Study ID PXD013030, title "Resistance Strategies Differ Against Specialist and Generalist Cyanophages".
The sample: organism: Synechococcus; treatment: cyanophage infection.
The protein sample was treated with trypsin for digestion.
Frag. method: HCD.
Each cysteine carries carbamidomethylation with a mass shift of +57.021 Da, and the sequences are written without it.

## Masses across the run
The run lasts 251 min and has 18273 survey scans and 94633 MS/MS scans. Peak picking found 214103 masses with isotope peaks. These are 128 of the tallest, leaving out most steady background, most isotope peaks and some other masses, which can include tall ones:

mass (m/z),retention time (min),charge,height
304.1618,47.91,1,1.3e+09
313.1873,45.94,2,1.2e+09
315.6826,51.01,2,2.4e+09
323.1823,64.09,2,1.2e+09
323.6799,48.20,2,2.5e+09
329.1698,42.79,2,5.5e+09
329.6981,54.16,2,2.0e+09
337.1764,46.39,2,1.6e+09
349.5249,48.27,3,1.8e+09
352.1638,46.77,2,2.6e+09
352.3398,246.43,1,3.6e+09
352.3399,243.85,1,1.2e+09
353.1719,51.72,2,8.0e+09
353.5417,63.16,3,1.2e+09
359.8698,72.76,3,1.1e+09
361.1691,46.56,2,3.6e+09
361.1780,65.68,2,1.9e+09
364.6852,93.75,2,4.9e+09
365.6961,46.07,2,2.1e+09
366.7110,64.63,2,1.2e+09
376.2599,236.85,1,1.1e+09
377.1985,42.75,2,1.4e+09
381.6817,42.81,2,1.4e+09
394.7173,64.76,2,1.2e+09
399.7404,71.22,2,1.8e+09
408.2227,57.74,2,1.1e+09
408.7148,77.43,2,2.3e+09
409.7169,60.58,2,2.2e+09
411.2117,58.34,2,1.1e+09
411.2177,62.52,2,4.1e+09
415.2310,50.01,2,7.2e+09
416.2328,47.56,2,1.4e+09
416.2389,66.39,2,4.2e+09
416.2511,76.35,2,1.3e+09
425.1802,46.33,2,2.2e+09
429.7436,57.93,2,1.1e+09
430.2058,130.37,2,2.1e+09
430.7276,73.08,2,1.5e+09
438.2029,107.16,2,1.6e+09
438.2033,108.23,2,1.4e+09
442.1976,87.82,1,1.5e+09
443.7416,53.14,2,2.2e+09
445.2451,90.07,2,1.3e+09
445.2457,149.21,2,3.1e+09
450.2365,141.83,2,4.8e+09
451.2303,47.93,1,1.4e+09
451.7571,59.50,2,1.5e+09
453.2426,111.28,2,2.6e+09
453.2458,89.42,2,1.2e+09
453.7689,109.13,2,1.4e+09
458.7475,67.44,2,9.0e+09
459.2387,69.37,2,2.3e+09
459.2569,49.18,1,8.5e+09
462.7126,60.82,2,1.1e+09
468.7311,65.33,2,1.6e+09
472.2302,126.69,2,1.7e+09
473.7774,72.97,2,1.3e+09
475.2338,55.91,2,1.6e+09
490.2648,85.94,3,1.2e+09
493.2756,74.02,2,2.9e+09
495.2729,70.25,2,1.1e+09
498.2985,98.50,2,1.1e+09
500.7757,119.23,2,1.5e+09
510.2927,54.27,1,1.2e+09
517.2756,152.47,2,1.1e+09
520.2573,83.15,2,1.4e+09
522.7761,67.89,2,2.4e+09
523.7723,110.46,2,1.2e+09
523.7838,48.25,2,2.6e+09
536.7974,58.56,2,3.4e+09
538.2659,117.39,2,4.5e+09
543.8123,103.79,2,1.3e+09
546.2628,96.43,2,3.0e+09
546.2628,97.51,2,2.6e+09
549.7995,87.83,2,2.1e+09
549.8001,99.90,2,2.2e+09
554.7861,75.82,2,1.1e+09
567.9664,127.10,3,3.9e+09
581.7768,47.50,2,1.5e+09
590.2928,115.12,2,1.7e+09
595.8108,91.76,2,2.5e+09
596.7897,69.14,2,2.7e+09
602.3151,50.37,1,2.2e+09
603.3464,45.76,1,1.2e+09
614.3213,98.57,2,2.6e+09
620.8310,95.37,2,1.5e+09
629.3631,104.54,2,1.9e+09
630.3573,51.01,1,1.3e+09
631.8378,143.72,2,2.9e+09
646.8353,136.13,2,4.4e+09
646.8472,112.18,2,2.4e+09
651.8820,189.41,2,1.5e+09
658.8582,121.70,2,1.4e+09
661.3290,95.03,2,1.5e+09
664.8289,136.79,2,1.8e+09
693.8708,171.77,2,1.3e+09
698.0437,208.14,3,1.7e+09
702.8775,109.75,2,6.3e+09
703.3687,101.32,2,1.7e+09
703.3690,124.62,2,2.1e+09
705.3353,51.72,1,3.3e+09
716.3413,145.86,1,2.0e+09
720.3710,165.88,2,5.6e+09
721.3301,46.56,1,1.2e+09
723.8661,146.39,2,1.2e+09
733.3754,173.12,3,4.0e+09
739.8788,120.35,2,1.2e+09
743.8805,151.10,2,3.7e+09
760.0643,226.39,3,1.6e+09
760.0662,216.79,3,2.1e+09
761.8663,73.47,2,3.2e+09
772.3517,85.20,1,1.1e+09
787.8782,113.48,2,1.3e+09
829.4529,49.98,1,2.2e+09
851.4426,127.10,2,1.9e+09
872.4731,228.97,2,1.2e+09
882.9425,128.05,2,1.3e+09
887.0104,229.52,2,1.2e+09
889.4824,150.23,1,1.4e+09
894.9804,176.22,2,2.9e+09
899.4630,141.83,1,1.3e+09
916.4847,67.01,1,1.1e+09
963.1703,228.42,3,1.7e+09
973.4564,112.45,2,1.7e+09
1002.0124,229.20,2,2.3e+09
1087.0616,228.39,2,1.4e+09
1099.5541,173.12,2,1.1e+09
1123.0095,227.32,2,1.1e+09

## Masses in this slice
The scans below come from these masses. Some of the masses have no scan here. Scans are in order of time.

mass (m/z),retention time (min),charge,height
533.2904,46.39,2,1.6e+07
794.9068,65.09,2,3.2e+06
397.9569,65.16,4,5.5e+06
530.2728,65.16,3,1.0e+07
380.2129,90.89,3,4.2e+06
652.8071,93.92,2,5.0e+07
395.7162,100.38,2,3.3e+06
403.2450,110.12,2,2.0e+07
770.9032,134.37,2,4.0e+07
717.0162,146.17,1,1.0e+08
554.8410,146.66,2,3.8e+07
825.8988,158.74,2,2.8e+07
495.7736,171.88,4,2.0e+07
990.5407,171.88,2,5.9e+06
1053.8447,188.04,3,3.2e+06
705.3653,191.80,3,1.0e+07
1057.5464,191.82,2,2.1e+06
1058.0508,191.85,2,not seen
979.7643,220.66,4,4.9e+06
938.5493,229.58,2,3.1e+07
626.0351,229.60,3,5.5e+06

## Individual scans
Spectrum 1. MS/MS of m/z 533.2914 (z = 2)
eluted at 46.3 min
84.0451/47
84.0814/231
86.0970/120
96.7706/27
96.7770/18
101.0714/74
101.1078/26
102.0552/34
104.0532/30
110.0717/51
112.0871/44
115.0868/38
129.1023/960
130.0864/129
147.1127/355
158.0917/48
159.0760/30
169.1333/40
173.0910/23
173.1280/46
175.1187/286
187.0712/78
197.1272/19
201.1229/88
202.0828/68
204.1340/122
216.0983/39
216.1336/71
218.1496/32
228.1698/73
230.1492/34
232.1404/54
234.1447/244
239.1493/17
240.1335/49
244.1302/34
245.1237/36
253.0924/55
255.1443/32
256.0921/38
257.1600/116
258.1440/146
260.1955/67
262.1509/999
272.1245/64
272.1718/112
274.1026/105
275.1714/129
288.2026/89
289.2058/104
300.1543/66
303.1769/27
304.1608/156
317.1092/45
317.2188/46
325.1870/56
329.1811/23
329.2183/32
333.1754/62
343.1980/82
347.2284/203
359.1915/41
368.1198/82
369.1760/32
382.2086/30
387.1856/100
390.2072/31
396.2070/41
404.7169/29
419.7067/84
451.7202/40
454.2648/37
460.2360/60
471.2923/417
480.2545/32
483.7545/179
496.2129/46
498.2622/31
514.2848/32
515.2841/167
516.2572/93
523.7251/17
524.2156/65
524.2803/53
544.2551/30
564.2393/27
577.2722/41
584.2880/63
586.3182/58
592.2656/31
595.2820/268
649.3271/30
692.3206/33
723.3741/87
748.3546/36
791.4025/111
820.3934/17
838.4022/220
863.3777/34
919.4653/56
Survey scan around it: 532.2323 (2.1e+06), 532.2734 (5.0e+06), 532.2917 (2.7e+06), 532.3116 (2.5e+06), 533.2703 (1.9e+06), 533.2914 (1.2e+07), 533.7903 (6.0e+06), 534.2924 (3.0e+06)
Sequence: VKDHDPVQK
Reliability: confident
Peak assignments: 129.1023 [y_1-H2O] | 471.2923 [y_4] | 147.1127 [y_1] | 595.2820 [b_5] | 84.0814 [immonium K-NH3] | 838.4022 [y_7] | 483.7545 [y_8++] | 258.1440 [y_2-NH3] | 275.1714 [y_2] | 130.0864 [y_1-NH3] | 257.1600 [y_2-H2O] | 791.4025 [b_7] | 723.3741 [y_6] | 419.7067 [y_7++] | 368.1198 [internal DHD] | 343.1980 [b_3] | 101.0714 [immonium Q] | 228.1698 [b_2] | 460.2360 [b_8++] | 586.3182 [y_5] | 919.4653 [b_8] | 325.1870 [b_3-H2O] | 524.2803 [prec-H2O++] | 110.0717 [immonium H] | 84.0451 [immonium Q-NH3] | 496.2129 [internal KDHD] | 577.2722 [b_5-H2O] | 396.2070 [b_7++] | 451.7202 [b_8-NH3++] | 454.2648 [y_4-NH3] | 480.2545 [b_4] | 101.1078 [immonium K] | 820.3934 [y_7-H2O]

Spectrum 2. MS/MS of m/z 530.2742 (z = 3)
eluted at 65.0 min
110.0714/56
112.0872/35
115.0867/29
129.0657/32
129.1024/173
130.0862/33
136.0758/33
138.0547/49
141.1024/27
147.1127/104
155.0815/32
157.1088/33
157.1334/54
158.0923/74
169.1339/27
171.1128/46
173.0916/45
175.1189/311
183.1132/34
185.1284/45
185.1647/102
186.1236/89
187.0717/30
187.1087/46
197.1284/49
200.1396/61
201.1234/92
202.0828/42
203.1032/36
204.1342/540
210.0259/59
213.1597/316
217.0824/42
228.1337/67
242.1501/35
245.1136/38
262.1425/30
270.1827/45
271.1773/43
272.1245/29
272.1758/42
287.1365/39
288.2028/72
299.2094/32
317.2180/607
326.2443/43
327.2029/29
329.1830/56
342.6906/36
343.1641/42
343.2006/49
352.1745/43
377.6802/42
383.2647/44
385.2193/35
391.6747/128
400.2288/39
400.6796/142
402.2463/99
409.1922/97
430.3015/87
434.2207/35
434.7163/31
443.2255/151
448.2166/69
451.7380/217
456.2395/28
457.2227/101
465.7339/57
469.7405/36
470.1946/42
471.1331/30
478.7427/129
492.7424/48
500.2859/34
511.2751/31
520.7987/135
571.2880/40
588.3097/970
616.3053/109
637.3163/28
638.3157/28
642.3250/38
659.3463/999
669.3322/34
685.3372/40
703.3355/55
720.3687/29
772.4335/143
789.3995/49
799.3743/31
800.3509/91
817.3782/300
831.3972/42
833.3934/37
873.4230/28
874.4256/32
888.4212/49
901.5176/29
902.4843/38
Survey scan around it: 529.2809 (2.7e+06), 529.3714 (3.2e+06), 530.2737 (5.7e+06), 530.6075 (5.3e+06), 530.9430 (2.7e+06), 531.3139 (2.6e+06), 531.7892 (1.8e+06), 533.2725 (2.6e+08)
Sequence: RKESDSNLAGENIR
Reliability: confident
Peak assignments: 659.3463 [y_6] | 588.3097 [y_5] | 175.1189 [y_1] | 817.3782 [b_7] | 772.4335 [y_7] | 400.6796 [b_7-NH3++] | 478.7427 [y_9-NH3++] | 616.3053 [b_5] | 457.2227 [b_8-NH3++] | 402.2463 [y_3] | 409.1922 [b_7++] | 800.3509 [b_7-NH3] | 158.0923 [y_1-NH3] | 288.2028 [y_2] | 228.1337 [internal NL] | 200.1396 [internal NL-CO] | 465.7339 [b_8++] | 703.3355 [b_6] | 157.1334 [internal LA-CO] | 492.7424 [b_9-NH3++] | 185.1284 [internal LA] | 352.1745 [b_6++] | 271.1773 [y_2-NH3] | 202.0828 [internal SN] | 217.0824 [internal ES] | 343.1641 [b_6-H2O++] | 571.2880 [y_5-NH3] | 642.3250 [y_6-NH3] | 112.0872 [immonium R-NH3] | 385.2193 [y_3-NH3] | 242.1501 [internal LAG] | 157.1088 [y_1-H2O] | 129.0657 [internal AG] | 799.3743 [b_7-H2O] | 187.0717 [internal GE]

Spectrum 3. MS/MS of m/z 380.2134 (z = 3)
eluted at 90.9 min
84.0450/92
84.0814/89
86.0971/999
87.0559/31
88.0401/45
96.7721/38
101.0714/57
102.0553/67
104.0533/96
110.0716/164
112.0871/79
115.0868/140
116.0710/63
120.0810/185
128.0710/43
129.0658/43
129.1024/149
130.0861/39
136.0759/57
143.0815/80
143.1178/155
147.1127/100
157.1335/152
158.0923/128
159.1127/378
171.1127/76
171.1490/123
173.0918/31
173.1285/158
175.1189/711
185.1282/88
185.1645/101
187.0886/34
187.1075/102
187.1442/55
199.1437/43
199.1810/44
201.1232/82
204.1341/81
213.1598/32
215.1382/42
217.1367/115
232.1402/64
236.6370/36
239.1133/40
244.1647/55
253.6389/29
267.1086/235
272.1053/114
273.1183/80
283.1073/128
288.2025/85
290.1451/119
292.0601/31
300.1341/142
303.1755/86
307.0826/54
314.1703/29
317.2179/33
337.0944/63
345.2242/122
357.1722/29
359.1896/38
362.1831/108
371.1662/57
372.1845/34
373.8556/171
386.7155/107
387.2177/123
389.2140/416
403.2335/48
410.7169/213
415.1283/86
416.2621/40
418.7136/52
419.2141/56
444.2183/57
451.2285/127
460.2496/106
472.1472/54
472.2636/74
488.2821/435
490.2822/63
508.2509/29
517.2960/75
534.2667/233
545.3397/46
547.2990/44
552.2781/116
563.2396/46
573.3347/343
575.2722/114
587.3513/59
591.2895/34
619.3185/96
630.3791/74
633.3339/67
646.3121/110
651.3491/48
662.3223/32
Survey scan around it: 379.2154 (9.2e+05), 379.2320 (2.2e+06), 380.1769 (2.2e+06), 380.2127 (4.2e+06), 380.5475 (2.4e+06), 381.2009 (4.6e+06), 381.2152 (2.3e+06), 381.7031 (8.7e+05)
Sequence: HELATVVVDR
Reliability: confident
Peak assignments: 86.0971 [immonium L/I] | 175.1189 [y_1] | 488.2821 [y_4] | 389.2140 [y_3] | 267.1086 [b_2] | 534.2667 [b_5-H2O] | 110.0716 [immonium H] | 158.0923 [y_1-NH3] | 451.2285 [b_4] | 290.1451 [y_2] | 552.2781 [b_5] | 362.1831 [b_3-H2O] | 84.0450 [immonium E-H2O] | 273.1183 [y_2-NH3] | 112.0871 [immonium R-NH3] | 633.3339 [b_6-H2O] | 102.0553 [immonium E] | 587.3513 [y_5] | 651.3491 [b_6] | 88.0401 [immonium D] | 239.1133 [a_2] | 372.1845 [y_3-NH3] | 314.1703 [internal ELA]

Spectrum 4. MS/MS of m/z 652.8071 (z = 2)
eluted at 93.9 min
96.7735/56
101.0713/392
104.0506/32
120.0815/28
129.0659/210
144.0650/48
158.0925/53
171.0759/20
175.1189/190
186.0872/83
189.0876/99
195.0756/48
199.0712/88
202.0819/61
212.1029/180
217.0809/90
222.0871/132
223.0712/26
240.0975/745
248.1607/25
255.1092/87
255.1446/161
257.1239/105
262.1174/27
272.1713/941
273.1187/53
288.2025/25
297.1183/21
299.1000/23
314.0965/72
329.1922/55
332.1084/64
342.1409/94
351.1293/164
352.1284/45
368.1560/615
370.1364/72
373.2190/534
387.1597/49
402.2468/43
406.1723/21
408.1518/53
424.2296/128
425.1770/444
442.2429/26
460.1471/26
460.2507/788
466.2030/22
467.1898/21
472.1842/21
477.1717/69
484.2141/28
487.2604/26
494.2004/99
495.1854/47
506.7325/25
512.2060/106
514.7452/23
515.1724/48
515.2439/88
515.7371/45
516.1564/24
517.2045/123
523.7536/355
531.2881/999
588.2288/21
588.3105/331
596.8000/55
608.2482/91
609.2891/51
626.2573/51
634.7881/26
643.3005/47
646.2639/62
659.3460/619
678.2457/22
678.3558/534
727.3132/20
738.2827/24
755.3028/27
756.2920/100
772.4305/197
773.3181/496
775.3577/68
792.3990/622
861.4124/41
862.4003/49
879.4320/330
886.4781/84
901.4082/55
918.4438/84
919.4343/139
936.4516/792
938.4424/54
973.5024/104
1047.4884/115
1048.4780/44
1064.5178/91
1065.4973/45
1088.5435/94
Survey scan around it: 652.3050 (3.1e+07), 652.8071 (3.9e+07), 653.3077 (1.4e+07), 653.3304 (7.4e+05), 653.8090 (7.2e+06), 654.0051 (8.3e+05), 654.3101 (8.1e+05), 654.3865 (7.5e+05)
Relative to scan 2, the neutral mass is about 284.20 Da lighter. The peaks in common include that scan's y_1, y_2, y_3, y_5, y_6 and y_7. Shifted by that mass: scan 2's b_5 to 332.1084 (b_3 here).
Sequence: ESDSNLAGENIR
Reliability: confident
Peak assignments: 531.2881 [y_4] | 659.3460 [y_6] | 588.3105 [y_5] | 772.4305 [y_7] | 175.1189 [y_1] | 973.5024 [y_9] | 189.0876 [a_2] | 1088.5435 [y_10] | 217.0809 [b_2] | 199.0712 [b_2-H2O] | 886.4781 [y_8] | 314.0965 [b_3-H2O] | 332.1084 [b_3] | 646.2639 [b_6] | 158.0925 [y_1-NH3] | 515.1724 [b_5-H2O] | 402.2468 [y_3] | 487.2604 [y_9++] | 288.2025 [y_2] | 516.1564 [b_5-NH3]

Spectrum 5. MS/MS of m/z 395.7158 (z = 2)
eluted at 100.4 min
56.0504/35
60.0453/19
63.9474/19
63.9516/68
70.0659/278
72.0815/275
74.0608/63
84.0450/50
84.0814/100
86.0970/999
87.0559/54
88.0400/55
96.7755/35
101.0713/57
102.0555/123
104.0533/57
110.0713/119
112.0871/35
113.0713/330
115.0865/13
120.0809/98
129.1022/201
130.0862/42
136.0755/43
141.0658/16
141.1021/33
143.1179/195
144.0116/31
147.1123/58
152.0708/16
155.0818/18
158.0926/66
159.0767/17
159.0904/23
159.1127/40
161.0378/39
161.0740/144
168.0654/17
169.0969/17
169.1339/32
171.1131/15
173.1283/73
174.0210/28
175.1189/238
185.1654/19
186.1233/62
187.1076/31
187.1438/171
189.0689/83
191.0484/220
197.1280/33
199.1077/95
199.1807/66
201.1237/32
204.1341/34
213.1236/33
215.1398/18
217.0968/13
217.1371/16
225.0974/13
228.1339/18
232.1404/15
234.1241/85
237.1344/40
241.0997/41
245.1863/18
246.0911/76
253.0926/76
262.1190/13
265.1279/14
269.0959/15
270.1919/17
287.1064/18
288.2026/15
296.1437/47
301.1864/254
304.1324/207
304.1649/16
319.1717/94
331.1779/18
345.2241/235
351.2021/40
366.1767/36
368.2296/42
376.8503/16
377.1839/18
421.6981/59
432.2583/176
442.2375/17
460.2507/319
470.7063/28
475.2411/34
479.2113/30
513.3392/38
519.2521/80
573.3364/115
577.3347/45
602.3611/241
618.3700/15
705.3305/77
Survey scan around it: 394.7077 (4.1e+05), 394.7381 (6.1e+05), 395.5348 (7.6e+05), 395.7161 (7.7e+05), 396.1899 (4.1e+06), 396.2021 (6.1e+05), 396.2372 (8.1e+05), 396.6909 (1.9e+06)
Sequence: GMGLISGR
Reliability: confident
Peak assignments: 86.0970 [immonium L/I] | 602.3611 [y_6] | 175.1189 [y_1] | 432.2583 [y_4] | 161.0740 [a_2] | 319.1717 [y_3] | 189.0689 [b_2] | 246.0911 [b_3] | 158.0926 [y_1-NH3] | 104.0533 [immonium M] | 112.0871 [immonium R-NH3] | 60.0453 [immonium S] | 232.1404 [y_2]

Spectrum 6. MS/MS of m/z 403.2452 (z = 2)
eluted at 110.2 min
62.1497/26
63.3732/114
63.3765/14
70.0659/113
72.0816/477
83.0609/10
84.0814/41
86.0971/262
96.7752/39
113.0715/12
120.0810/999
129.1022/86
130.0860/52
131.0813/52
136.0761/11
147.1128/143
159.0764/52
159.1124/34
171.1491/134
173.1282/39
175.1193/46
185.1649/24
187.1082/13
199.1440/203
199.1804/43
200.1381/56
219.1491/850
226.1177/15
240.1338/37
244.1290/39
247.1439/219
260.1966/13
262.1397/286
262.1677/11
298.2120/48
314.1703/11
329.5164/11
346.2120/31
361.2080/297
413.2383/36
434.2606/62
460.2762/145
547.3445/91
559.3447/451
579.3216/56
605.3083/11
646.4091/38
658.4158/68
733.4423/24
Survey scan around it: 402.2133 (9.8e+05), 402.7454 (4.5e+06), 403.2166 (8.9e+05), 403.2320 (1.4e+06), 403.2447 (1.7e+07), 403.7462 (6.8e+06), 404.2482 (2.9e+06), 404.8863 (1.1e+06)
Sequence: FVVVVDK
Reliability: confident
Peak assignments: 120.0810 [immonium F] | 219.1491 [a_2] | 72.0816 [immonium V] | 559.3447 [y_5] | 361.2080 [y_3] | 262.1397 [y_2] | 247.1439 [b_2] | 199.1440 [internal VV] | 460.2762 [y_4] | 147.1128 [y_1] | 171.1491 [internal VV-CO] | 129.1022 [y_1-H2O] | 658.4158 [y_6] | 130.0860 [y_1-NH3] | 298.2120 [internal VVV] | 84.0814 [immonium K-NH3] | 244.1290 [y_2-H2O] | 413.2383 [internal VVVD] | 346.2120 [b_3] | 314.1703 [internal VVD]

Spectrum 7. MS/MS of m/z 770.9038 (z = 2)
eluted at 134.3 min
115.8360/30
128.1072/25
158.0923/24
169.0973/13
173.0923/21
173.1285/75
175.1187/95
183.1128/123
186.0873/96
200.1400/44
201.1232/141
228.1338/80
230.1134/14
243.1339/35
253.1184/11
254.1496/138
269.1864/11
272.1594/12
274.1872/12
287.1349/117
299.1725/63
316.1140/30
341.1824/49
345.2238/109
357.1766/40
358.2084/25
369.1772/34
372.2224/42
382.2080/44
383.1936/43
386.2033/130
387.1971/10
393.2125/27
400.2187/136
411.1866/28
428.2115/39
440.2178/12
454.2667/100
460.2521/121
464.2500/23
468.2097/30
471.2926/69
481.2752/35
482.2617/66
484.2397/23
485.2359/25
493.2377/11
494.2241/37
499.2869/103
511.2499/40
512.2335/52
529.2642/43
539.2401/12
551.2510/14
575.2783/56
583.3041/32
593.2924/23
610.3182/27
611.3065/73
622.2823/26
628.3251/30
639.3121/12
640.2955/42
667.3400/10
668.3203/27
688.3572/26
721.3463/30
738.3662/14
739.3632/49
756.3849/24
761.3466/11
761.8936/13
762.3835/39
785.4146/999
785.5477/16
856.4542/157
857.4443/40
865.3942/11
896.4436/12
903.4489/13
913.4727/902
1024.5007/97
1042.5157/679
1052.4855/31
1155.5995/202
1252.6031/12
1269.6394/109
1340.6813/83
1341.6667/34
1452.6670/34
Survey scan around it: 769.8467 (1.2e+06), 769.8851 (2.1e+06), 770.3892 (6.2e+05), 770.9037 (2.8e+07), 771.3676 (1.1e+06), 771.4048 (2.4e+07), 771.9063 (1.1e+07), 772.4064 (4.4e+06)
Sequence: VTANLEGAPIDDAVR
Reliability: confident
Peak assignments: 785.4146 [y_7] | 913.4727 [y_9] | 1042.5157 [y_10] | 1155.5995 [y_11] | 856.4542 [y_8] | 201.1232 [b_2] | 254.1496 [b_3-H2O] | 400.2187 [internal TANL] | 386.2033 [b_4] | 183.1128 [b_2-H2O] | 460.2521 [y_4] | 287.1349 [internal TAN] | 345.2238 [y_3] | 1269.6394 [y_12] | 499.2869 [b_5] | 1024.5007 [y_10-H2O] | 186.0873 [internal AN] | 175.1187 [y_1] | 1340.6813 [y_13] | 228.1338 [internal NL] | 173.1285 [a_2] | 611.3065 [b_6-NH3] | 471.2926 [a_5] | 482.2617 [b_5-NH3] | 299.1725 [internal ANL] | 575.2783 [y_5] | 512.2335 [internal PIDDA] | 739.3632 [b_8-NH3] | 200.1400 [internal NL-CO] | 357.1766 [internal NLE] | 762.3835 [prec-NH3++] | 428.2115 [internal ANLE] | 481.2752 [b_5-H2O] | 243.1339 [internal LE] | 369.1772 [b_4-NH3] | 628.3251 [b_6] | 393.2125 [y_7++] | 610.3182 [b_6-H2O] | 668.3203 [b_7-NH3] | 688.3572 [y_6] | 358.2084 [a_4] | 756.3849 [b_8] | 158.0923 [y_1-NH3] | 173.0923 [internal TA] | 761.8936 [prec-H2O++] | 169.0973 [internal AP] | 896.4436 [y_9-NH3] | 272.1594 [b_3] | 274.1872 [y_2] | 667.3400 [b_7-H2O]

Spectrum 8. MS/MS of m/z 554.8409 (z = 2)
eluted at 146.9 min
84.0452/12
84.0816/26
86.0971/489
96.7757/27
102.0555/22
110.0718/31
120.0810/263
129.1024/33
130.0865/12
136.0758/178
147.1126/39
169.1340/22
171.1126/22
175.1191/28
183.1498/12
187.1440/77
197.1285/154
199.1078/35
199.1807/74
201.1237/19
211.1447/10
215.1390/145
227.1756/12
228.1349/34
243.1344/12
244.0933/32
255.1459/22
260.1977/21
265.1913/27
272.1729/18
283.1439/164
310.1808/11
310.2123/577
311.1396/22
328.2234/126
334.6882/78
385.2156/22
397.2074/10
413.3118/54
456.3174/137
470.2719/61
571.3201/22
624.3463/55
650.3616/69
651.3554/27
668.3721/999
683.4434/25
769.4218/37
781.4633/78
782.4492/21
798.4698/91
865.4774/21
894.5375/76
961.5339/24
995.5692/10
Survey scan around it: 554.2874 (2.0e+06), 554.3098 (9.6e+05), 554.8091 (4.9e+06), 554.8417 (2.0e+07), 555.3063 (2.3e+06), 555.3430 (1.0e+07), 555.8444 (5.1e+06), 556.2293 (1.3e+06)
Sequence: LTLLPTPTPR
Reliability: confident
Peak assignments: 668.3721 [y_6] | 310.2123 [b_3-H2O] | 86.0971 [immonium L/I] | 197.1285 [b_2-H2O] | 215.1390 [b_2] | 328.2234 [b_3] | 334.6882 [y_6++] | 781.4633 [y_7] | 187.1440 [a_2] | 894.5375 [y_8] | 199.1807 [internal LL-CO] | 650.3616 [y_6-H2O] | 470.2719 [y_4] | 199.1078 [internal PT] | 175.1191 [y_1] | 171.1126 [internal PT-CO] | 571.3201 [y_5] | 255.1459 [y_2-NH3] | 272.1729 [y_2] | 227.1756 [internal LL] | 183.1498 [internal LP-CO] | 211.1447 [internal LP] | 397.2074 [internal PTPT]

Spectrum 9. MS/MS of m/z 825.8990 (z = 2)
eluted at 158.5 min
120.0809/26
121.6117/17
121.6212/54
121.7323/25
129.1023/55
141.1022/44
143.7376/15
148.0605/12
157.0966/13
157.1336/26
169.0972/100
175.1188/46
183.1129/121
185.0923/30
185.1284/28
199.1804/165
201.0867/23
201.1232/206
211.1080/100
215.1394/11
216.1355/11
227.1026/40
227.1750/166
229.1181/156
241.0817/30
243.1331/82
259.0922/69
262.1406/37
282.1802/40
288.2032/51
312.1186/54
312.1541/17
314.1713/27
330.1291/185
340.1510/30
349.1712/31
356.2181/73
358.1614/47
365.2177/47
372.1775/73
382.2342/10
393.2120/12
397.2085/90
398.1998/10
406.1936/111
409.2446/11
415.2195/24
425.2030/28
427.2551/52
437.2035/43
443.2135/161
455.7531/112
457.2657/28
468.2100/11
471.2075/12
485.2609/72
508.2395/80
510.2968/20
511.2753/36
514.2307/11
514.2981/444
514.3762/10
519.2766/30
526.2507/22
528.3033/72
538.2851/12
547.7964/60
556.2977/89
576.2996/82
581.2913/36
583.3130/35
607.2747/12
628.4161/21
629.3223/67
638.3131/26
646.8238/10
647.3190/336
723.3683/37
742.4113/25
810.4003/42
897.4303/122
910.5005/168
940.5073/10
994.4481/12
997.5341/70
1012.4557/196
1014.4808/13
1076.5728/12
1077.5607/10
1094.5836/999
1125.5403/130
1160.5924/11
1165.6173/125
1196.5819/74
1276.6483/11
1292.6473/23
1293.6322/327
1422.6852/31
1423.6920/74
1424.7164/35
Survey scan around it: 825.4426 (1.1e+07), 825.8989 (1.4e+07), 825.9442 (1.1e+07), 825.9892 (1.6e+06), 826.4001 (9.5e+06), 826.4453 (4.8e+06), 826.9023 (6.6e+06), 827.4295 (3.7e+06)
Sequence: EVEPALN[Deamidated]SSFGLGSKD
Reliability: confident
Peak assignments: 647.3190 [y_13++] | 1293.6322 [y_13] | 201.1232 [a_2] | 1012.4557 [y_10] | 229.1181 [b_2] | 1125.5403 [y_11] | 897.4303 [y_9] | 406.1936 [y_4] | 211.1080 [b_2-H2O] | 397.2085 [internal VEPA] | 576.2996 [y_6] | 508.2395 [b_5-H2O] | 1196.5819 [y_12] | 358.1614 [b_3] | 437.2035 [b_4-H2O] | 810.4003 [y_8] | 282.1802 [internal PAL] | 723.3683 [y_7] | 262.1406 [y_2] | 1422.6852 [y_14] | 349.1712 [y_3] | 340.1510 [b_3-H2O] | 519.2766 [y_5] | 638.3131 [y_13-H2O++] | 120.0809 [immonium F] | 526.2507 [b_5] | 994.4481 [y_10-H2O]

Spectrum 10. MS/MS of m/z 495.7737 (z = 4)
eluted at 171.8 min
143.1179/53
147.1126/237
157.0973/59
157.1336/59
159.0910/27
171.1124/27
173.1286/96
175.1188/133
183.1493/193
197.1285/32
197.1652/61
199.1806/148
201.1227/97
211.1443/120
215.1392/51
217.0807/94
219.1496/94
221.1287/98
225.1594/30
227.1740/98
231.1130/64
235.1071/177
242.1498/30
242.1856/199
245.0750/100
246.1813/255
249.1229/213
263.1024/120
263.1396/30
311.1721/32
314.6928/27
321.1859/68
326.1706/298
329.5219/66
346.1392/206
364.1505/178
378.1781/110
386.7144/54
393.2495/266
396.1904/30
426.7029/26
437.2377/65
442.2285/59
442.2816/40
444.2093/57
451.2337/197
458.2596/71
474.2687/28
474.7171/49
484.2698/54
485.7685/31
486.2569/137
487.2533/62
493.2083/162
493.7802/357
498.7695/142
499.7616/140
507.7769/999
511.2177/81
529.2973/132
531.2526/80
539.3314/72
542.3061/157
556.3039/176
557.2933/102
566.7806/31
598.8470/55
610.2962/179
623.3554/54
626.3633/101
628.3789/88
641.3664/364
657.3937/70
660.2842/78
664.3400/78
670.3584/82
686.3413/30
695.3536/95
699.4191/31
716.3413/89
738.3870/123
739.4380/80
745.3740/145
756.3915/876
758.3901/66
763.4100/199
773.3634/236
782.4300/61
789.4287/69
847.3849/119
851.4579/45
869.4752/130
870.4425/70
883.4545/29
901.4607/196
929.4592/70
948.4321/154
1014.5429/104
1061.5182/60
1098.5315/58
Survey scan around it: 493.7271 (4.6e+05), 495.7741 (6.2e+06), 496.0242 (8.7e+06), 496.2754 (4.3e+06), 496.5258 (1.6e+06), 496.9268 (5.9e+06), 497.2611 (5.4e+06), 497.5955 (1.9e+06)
Sequence: no peptide assigned

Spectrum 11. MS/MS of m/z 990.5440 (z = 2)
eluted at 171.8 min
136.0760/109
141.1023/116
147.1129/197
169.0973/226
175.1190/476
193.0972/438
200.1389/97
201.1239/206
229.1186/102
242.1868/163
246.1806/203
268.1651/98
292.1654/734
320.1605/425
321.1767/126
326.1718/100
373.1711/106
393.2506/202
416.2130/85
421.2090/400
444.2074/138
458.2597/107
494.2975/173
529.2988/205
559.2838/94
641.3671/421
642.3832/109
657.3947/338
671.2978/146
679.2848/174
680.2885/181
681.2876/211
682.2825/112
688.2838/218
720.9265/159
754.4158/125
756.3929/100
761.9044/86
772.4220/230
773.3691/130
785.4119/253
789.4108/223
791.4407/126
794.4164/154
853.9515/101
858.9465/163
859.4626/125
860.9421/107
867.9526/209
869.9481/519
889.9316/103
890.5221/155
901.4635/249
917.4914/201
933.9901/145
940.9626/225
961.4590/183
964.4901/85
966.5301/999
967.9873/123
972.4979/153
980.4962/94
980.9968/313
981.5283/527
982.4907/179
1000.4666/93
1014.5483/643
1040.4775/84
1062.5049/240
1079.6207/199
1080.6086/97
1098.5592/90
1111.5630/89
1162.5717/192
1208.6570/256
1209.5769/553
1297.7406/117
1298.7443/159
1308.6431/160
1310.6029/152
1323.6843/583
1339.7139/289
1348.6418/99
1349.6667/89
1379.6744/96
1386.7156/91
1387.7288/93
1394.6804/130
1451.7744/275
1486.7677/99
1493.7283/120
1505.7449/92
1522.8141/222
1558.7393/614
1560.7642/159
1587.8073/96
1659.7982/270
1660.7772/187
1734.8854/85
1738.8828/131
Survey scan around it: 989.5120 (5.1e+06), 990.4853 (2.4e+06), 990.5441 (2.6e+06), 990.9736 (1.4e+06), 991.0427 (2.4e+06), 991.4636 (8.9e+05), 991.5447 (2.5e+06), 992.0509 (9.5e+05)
Sequence: unassigned

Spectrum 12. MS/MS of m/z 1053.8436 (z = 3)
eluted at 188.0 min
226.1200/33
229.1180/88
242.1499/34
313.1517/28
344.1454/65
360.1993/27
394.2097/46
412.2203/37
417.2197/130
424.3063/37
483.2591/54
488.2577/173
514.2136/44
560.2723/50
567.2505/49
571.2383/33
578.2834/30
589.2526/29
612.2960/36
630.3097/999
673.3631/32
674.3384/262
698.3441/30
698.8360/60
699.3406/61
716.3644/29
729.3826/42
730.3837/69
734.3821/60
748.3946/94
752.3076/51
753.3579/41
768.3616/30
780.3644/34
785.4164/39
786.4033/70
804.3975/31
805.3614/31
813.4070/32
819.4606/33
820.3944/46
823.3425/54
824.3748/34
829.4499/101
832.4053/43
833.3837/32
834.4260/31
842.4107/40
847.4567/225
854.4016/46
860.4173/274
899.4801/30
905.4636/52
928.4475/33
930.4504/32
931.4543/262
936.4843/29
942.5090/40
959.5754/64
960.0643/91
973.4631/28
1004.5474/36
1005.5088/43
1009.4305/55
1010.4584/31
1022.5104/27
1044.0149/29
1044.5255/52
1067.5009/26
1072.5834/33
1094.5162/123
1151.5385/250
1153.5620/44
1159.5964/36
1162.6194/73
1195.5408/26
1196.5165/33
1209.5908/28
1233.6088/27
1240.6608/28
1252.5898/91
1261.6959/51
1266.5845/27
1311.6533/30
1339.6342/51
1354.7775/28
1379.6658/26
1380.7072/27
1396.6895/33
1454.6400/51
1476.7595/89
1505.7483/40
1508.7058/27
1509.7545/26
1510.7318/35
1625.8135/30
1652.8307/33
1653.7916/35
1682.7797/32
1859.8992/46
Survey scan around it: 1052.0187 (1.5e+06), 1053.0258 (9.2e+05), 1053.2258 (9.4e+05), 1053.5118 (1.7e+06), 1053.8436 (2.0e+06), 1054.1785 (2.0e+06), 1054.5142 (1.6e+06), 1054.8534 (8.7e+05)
Sequence: unknown

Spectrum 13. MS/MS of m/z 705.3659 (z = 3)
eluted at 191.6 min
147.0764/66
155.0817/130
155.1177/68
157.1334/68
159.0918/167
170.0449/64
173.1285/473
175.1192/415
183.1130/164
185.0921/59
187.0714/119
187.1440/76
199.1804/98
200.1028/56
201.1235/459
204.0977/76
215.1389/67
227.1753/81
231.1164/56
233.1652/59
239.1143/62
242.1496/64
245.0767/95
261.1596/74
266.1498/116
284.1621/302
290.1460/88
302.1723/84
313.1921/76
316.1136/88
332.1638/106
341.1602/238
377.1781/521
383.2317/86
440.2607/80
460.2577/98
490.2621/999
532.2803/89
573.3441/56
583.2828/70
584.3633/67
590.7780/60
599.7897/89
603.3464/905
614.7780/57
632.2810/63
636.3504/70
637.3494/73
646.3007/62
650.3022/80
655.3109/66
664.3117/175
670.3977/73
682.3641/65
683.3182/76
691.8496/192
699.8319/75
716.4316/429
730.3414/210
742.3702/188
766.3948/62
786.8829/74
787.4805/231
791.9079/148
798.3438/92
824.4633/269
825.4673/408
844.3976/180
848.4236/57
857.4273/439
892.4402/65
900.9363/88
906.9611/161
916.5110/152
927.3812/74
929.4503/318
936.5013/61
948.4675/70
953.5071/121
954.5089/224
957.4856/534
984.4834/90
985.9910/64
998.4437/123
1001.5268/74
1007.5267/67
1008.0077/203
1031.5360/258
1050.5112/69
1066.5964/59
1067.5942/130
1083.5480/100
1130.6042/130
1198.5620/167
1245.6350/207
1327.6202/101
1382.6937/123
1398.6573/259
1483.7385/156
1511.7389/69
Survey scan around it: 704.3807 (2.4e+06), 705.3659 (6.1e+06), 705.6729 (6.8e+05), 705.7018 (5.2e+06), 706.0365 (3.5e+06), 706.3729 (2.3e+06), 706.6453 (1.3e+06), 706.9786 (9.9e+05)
Sequence: VTALM[Oxidation]VTHDVDEALLLSDR
Reliability: confident
Peak assignments: 490.2621 [y_4] | 603.3464 [y_5] | 957.4856 [y_17++] | 377.1781 [y_3] | 173.1285 [a_2] | 201.1235 [b_2] | 716.4316 [y_6] | 175.1192 [y_1] | 1398.6573 [b_13] | 1031.5360 [y_9] | 1245.6350 [y_11] | 1008.0077 [y_18++] | 691.8496 [y_12++] | 742.3702 [y_13++] | 664.3117 [b_12++] | 183.1130 [b_2-H2O] | 1483.7385 [y_13] | 916.5110 [y_8] | 791.9079 [y_14++] | 1130.6042 [y_10] | 1382.6937 [y_12] | 332.1638 [internal ALM[Oxidation]] | 1327.6202 [b_12] | 1083.5480 [b_10] | 199.1804 [internal LL-CO] | 245.0767 [internal DE] | 984.4834 [b_9] | 599.7897 [b_11++] | 532.2803 [b_5] | 316.1136 [internal DEA] | 290.1460 [y_2] | 227.1753 [internal LL] | 699.8319 [b_13++] | 1511.7389 [b_14] | 655.3109 [b_12-H2O++] | 239.1143 [internal TH]

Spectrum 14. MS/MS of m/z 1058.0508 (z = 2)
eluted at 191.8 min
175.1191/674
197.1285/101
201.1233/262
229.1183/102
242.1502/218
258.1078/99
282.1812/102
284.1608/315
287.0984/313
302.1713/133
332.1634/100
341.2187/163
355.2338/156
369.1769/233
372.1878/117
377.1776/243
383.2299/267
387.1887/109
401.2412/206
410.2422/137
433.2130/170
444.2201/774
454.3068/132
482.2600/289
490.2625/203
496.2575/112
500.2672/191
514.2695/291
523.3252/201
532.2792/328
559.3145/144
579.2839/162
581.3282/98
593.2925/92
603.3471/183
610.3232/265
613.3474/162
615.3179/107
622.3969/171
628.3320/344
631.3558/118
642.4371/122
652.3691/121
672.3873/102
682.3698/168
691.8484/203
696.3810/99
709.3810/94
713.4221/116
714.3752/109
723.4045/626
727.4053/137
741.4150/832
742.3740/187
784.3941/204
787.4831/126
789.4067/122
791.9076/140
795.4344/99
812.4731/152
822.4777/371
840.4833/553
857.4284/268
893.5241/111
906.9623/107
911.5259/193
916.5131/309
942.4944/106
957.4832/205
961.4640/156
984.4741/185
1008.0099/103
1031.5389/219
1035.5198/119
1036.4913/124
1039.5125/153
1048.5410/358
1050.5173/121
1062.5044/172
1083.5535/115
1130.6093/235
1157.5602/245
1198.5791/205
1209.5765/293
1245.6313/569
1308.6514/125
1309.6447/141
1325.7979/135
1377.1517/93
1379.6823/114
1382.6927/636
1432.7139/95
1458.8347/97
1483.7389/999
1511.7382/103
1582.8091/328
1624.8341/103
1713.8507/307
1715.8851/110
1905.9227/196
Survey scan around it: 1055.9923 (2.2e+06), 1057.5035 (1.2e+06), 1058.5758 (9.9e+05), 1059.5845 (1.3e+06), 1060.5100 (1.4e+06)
Sequence: VTALM[Oxidation]VTHDVDEALLLSDR picked at isotope +1
Reliability: confident
Peak assignments: 1483.7389 [y_13] | 175.1191 [y_1] | 1382.6927 [y_12] | 1245.6313 [y_11] | 1048.5410 [prec-H2O++] | 1582.8091 [y_14] | 532.2792 [b_5] | 916.5131 [y_8] | 514.2695 [b_5-H2O] | 201.1233 [b_2] | 377.1776 [y_3] | 1130.6093 [y_10] | 1031.5389 [y_9] | 1198.5791 [b_11] | 957.4832 [y_17++] | 490.2625 [y_4] | 691.8484 [y_12++] | 742.3740 [y_13++] | 984.4741 [b_9] | 603.3471 [y_5] | 433.2130 [internal TALM[Oxidation]] | 791.9076 [y_14++] | 631.3558 [b_6] | 1083.5535 [b_10] | 1008.0099 [y_18++] | 1624.8341 [b_15] | 1511.7382 [b_14] | 332.1634 [internal ALM[Oxidation]]

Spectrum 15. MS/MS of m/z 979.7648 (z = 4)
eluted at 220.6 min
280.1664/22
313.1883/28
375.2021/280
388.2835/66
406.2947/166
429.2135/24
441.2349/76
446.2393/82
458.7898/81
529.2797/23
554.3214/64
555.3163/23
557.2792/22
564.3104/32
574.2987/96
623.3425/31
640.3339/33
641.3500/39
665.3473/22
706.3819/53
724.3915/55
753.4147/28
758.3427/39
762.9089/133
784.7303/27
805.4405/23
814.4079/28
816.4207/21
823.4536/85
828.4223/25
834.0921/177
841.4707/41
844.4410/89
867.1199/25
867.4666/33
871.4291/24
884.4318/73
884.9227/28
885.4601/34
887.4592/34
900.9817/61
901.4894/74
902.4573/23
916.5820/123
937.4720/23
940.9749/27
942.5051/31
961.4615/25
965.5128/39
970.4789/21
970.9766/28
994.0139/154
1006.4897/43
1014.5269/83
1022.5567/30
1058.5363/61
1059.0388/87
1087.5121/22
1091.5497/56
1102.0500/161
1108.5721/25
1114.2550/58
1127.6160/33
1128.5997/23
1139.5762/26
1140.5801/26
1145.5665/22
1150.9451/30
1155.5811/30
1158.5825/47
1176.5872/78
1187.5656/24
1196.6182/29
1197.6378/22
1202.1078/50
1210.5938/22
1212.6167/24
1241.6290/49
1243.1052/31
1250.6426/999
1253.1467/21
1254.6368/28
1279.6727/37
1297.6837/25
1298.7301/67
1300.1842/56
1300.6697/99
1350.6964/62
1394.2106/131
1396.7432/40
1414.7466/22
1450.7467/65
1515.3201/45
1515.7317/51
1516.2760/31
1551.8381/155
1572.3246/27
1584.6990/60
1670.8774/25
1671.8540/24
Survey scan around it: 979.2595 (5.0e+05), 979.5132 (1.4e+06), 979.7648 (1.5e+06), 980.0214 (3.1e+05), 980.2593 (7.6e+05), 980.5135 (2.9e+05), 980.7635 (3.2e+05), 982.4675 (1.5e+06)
Sequence: NFIAQPTLQ[Deamidated]LSTVPSLSEGELYPCHVDLRPYVLR picked at isotope +2
Reliability: fairly confident
Peak assignments: 1250.6426 [y_21++] | 375.2021 [b_3] | 834.0921 [y_21+++] | 1102.0500 [y_18++] | 994.0139 [y_16++] | 762.9089 [y_12++] | 1394.2106 [y_24++] | 916.5820 [y_7] | 574.2987 [b_5] | 844.4410 [y_13++] | 1059.0388 [y_17++ 13C] | 1014.5269 [b_9] | 446.2393 [b_4] | 458.7898 [y_7++] | 1176.5872 [b_31+++] | 441.2349 [internal PTLQ[Deamidated]] | 901.4894 [y_14++ 13C] | 1450.7467 [y_25++] | 554.3214 [internal PTLQ[Deamidated]L] | 1350.6964 [y_23++] | 900.9817 [y_14++] | 1058.5363 [y_17++] | 1114.2550 [y_29+++] | 1300.1842 [y_22++] | 1202.1078 [y_20++] | 1241.6290 [y_21-H2O++] | 1158.5825 [y_19++] | 1396.7432 [b_13-H2O] | 965.5128 [y_15++] | 641.3500 [internal PTLQ[Deamidated]LS] | 867.4666 [b_8-H2O] | 1127.6160 [b_10] | 1196.6182 [b_11-H2O] | 313.1883 [internal IAQ] | 1297.6837 [b_12-H2O] | 867.1199 [y_22+++] | 1670.8774 [y_29++] | 429.2135 [b_4-NH3] | 1414.7466 [b_13]

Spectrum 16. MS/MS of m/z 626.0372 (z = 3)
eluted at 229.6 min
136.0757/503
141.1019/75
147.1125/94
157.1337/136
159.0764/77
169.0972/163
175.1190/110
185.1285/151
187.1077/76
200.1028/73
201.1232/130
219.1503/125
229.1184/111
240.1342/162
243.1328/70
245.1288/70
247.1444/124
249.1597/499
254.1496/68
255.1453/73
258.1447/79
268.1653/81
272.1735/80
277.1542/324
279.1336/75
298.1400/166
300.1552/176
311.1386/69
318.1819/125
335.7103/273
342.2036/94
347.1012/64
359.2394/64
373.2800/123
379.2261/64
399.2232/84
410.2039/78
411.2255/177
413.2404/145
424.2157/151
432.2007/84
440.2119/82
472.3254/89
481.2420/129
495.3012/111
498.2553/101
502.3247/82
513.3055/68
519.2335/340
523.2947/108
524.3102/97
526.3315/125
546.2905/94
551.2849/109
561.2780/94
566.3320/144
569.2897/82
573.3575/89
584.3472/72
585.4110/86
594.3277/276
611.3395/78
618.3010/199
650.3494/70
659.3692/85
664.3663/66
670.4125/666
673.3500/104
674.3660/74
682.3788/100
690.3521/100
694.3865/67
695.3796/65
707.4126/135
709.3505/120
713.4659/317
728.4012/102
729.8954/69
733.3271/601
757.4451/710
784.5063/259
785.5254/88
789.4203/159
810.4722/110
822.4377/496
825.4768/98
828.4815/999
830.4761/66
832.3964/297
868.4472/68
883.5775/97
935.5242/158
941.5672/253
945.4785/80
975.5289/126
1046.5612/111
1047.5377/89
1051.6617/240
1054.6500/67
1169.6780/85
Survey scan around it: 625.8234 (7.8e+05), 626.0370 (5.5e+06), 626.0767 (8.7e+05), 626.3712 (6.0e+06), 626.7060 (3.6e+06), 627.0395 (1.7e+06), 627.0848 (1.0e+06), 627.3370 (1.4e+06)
Sequence: IYFVAIDLLASPAELLK
Reliability: confident
Peak assignments: 828.4815 [y_8] | 757.4451 [y_7] | 670.4125 [y_6] | 136.0757 [immonium Y] | 249.1597 [a_2] | 822.4377 [b_7] | 277.1542 [b_2] | 594.3277 [b_5] | 335.7103 [y_6++] | 941.5672 [y_9] | 411.2255 [internal PAEL] | 300.1552 [internal AID] | 298.1400 [internal PAE] | 169.0972 [internal PA] | 935.5242 [b_8] | 185.1285 [internal AI] | 413.2404 [internal AIDL] | 566.3320 [a_5] | 157.1337 [internal AI-CO] | 707.4126 [b_6] | 201.1232 [internal ID-CO] | 481.2420 [internal YFVA] | 318.1819 [internal FVA] | 219.1503 [internal FV-CO] | 247.1444 [internal FV] | 373.2800 [y_3] | 229.1184 [internal ID] | 810.4722 [y_8-H2O] | 523.2947 [b_4] | 524.3102 [internal PAELL] | 342.2036 [internal IDL] | 147.1125 [y_1] | 573.3575 [y_5] | 1169.6780 [y_11] | 399.2232 [internal VAID] | 502.3247 [y_4] | 410.2039 [internal YFV] | 159.0764 [internal AS] | 141.1019 [internal PA-CO] | 243.1328 [internal EL] | 311.1386 [internal YF] | 1054.6500 [y_10] | 379.2261 [y_7++]

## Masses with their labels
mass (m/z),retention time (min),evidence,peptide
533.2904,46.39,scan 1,VKDHDPVQK
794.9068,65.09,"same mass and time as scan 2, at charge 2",RKESDSNLAGENIR
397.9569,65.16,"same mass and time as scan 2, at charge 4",RKESDSNLAGENIR
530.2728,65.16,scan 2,RKESDSNLAGENIR
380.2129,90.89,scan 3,HELATVVVDR
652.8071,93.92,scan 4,ESDSNLAGENIR
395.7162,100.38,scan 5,GMGLISGR
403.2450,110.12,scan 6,FVVVVDK
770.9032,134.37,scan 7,VTANLEGAPIDDAVR
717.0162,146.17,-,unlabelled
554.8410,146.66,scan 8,LTLLPTPTPR
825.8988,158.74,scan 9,EVEPALN[Deamidated]SSFGLGSKD
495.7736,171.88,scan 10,unlabelled
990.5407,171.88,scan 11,unlabelled
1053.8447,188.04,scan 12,unlabelled
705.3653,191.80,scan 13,VTALM[Oxidation]VTHDVDEALLLSDR
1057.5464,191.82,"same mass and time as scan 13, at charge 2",VTALM[Oxidation]VTHDVDEALLLSDR
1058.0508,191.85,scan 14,VTALM[Oxidation]VTHDVDEALLLSDR picked at isotope +1
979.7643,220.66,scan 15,NFIAQPTLQ[Deamidated]LSTVPSLSEGELYPCHVDLRPYVLR picked at isotope +2
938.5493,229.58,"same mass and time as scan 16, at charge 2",IYFVAIDLLASPAELLK
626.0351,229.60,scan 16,IYFVAIDLLASPAELLK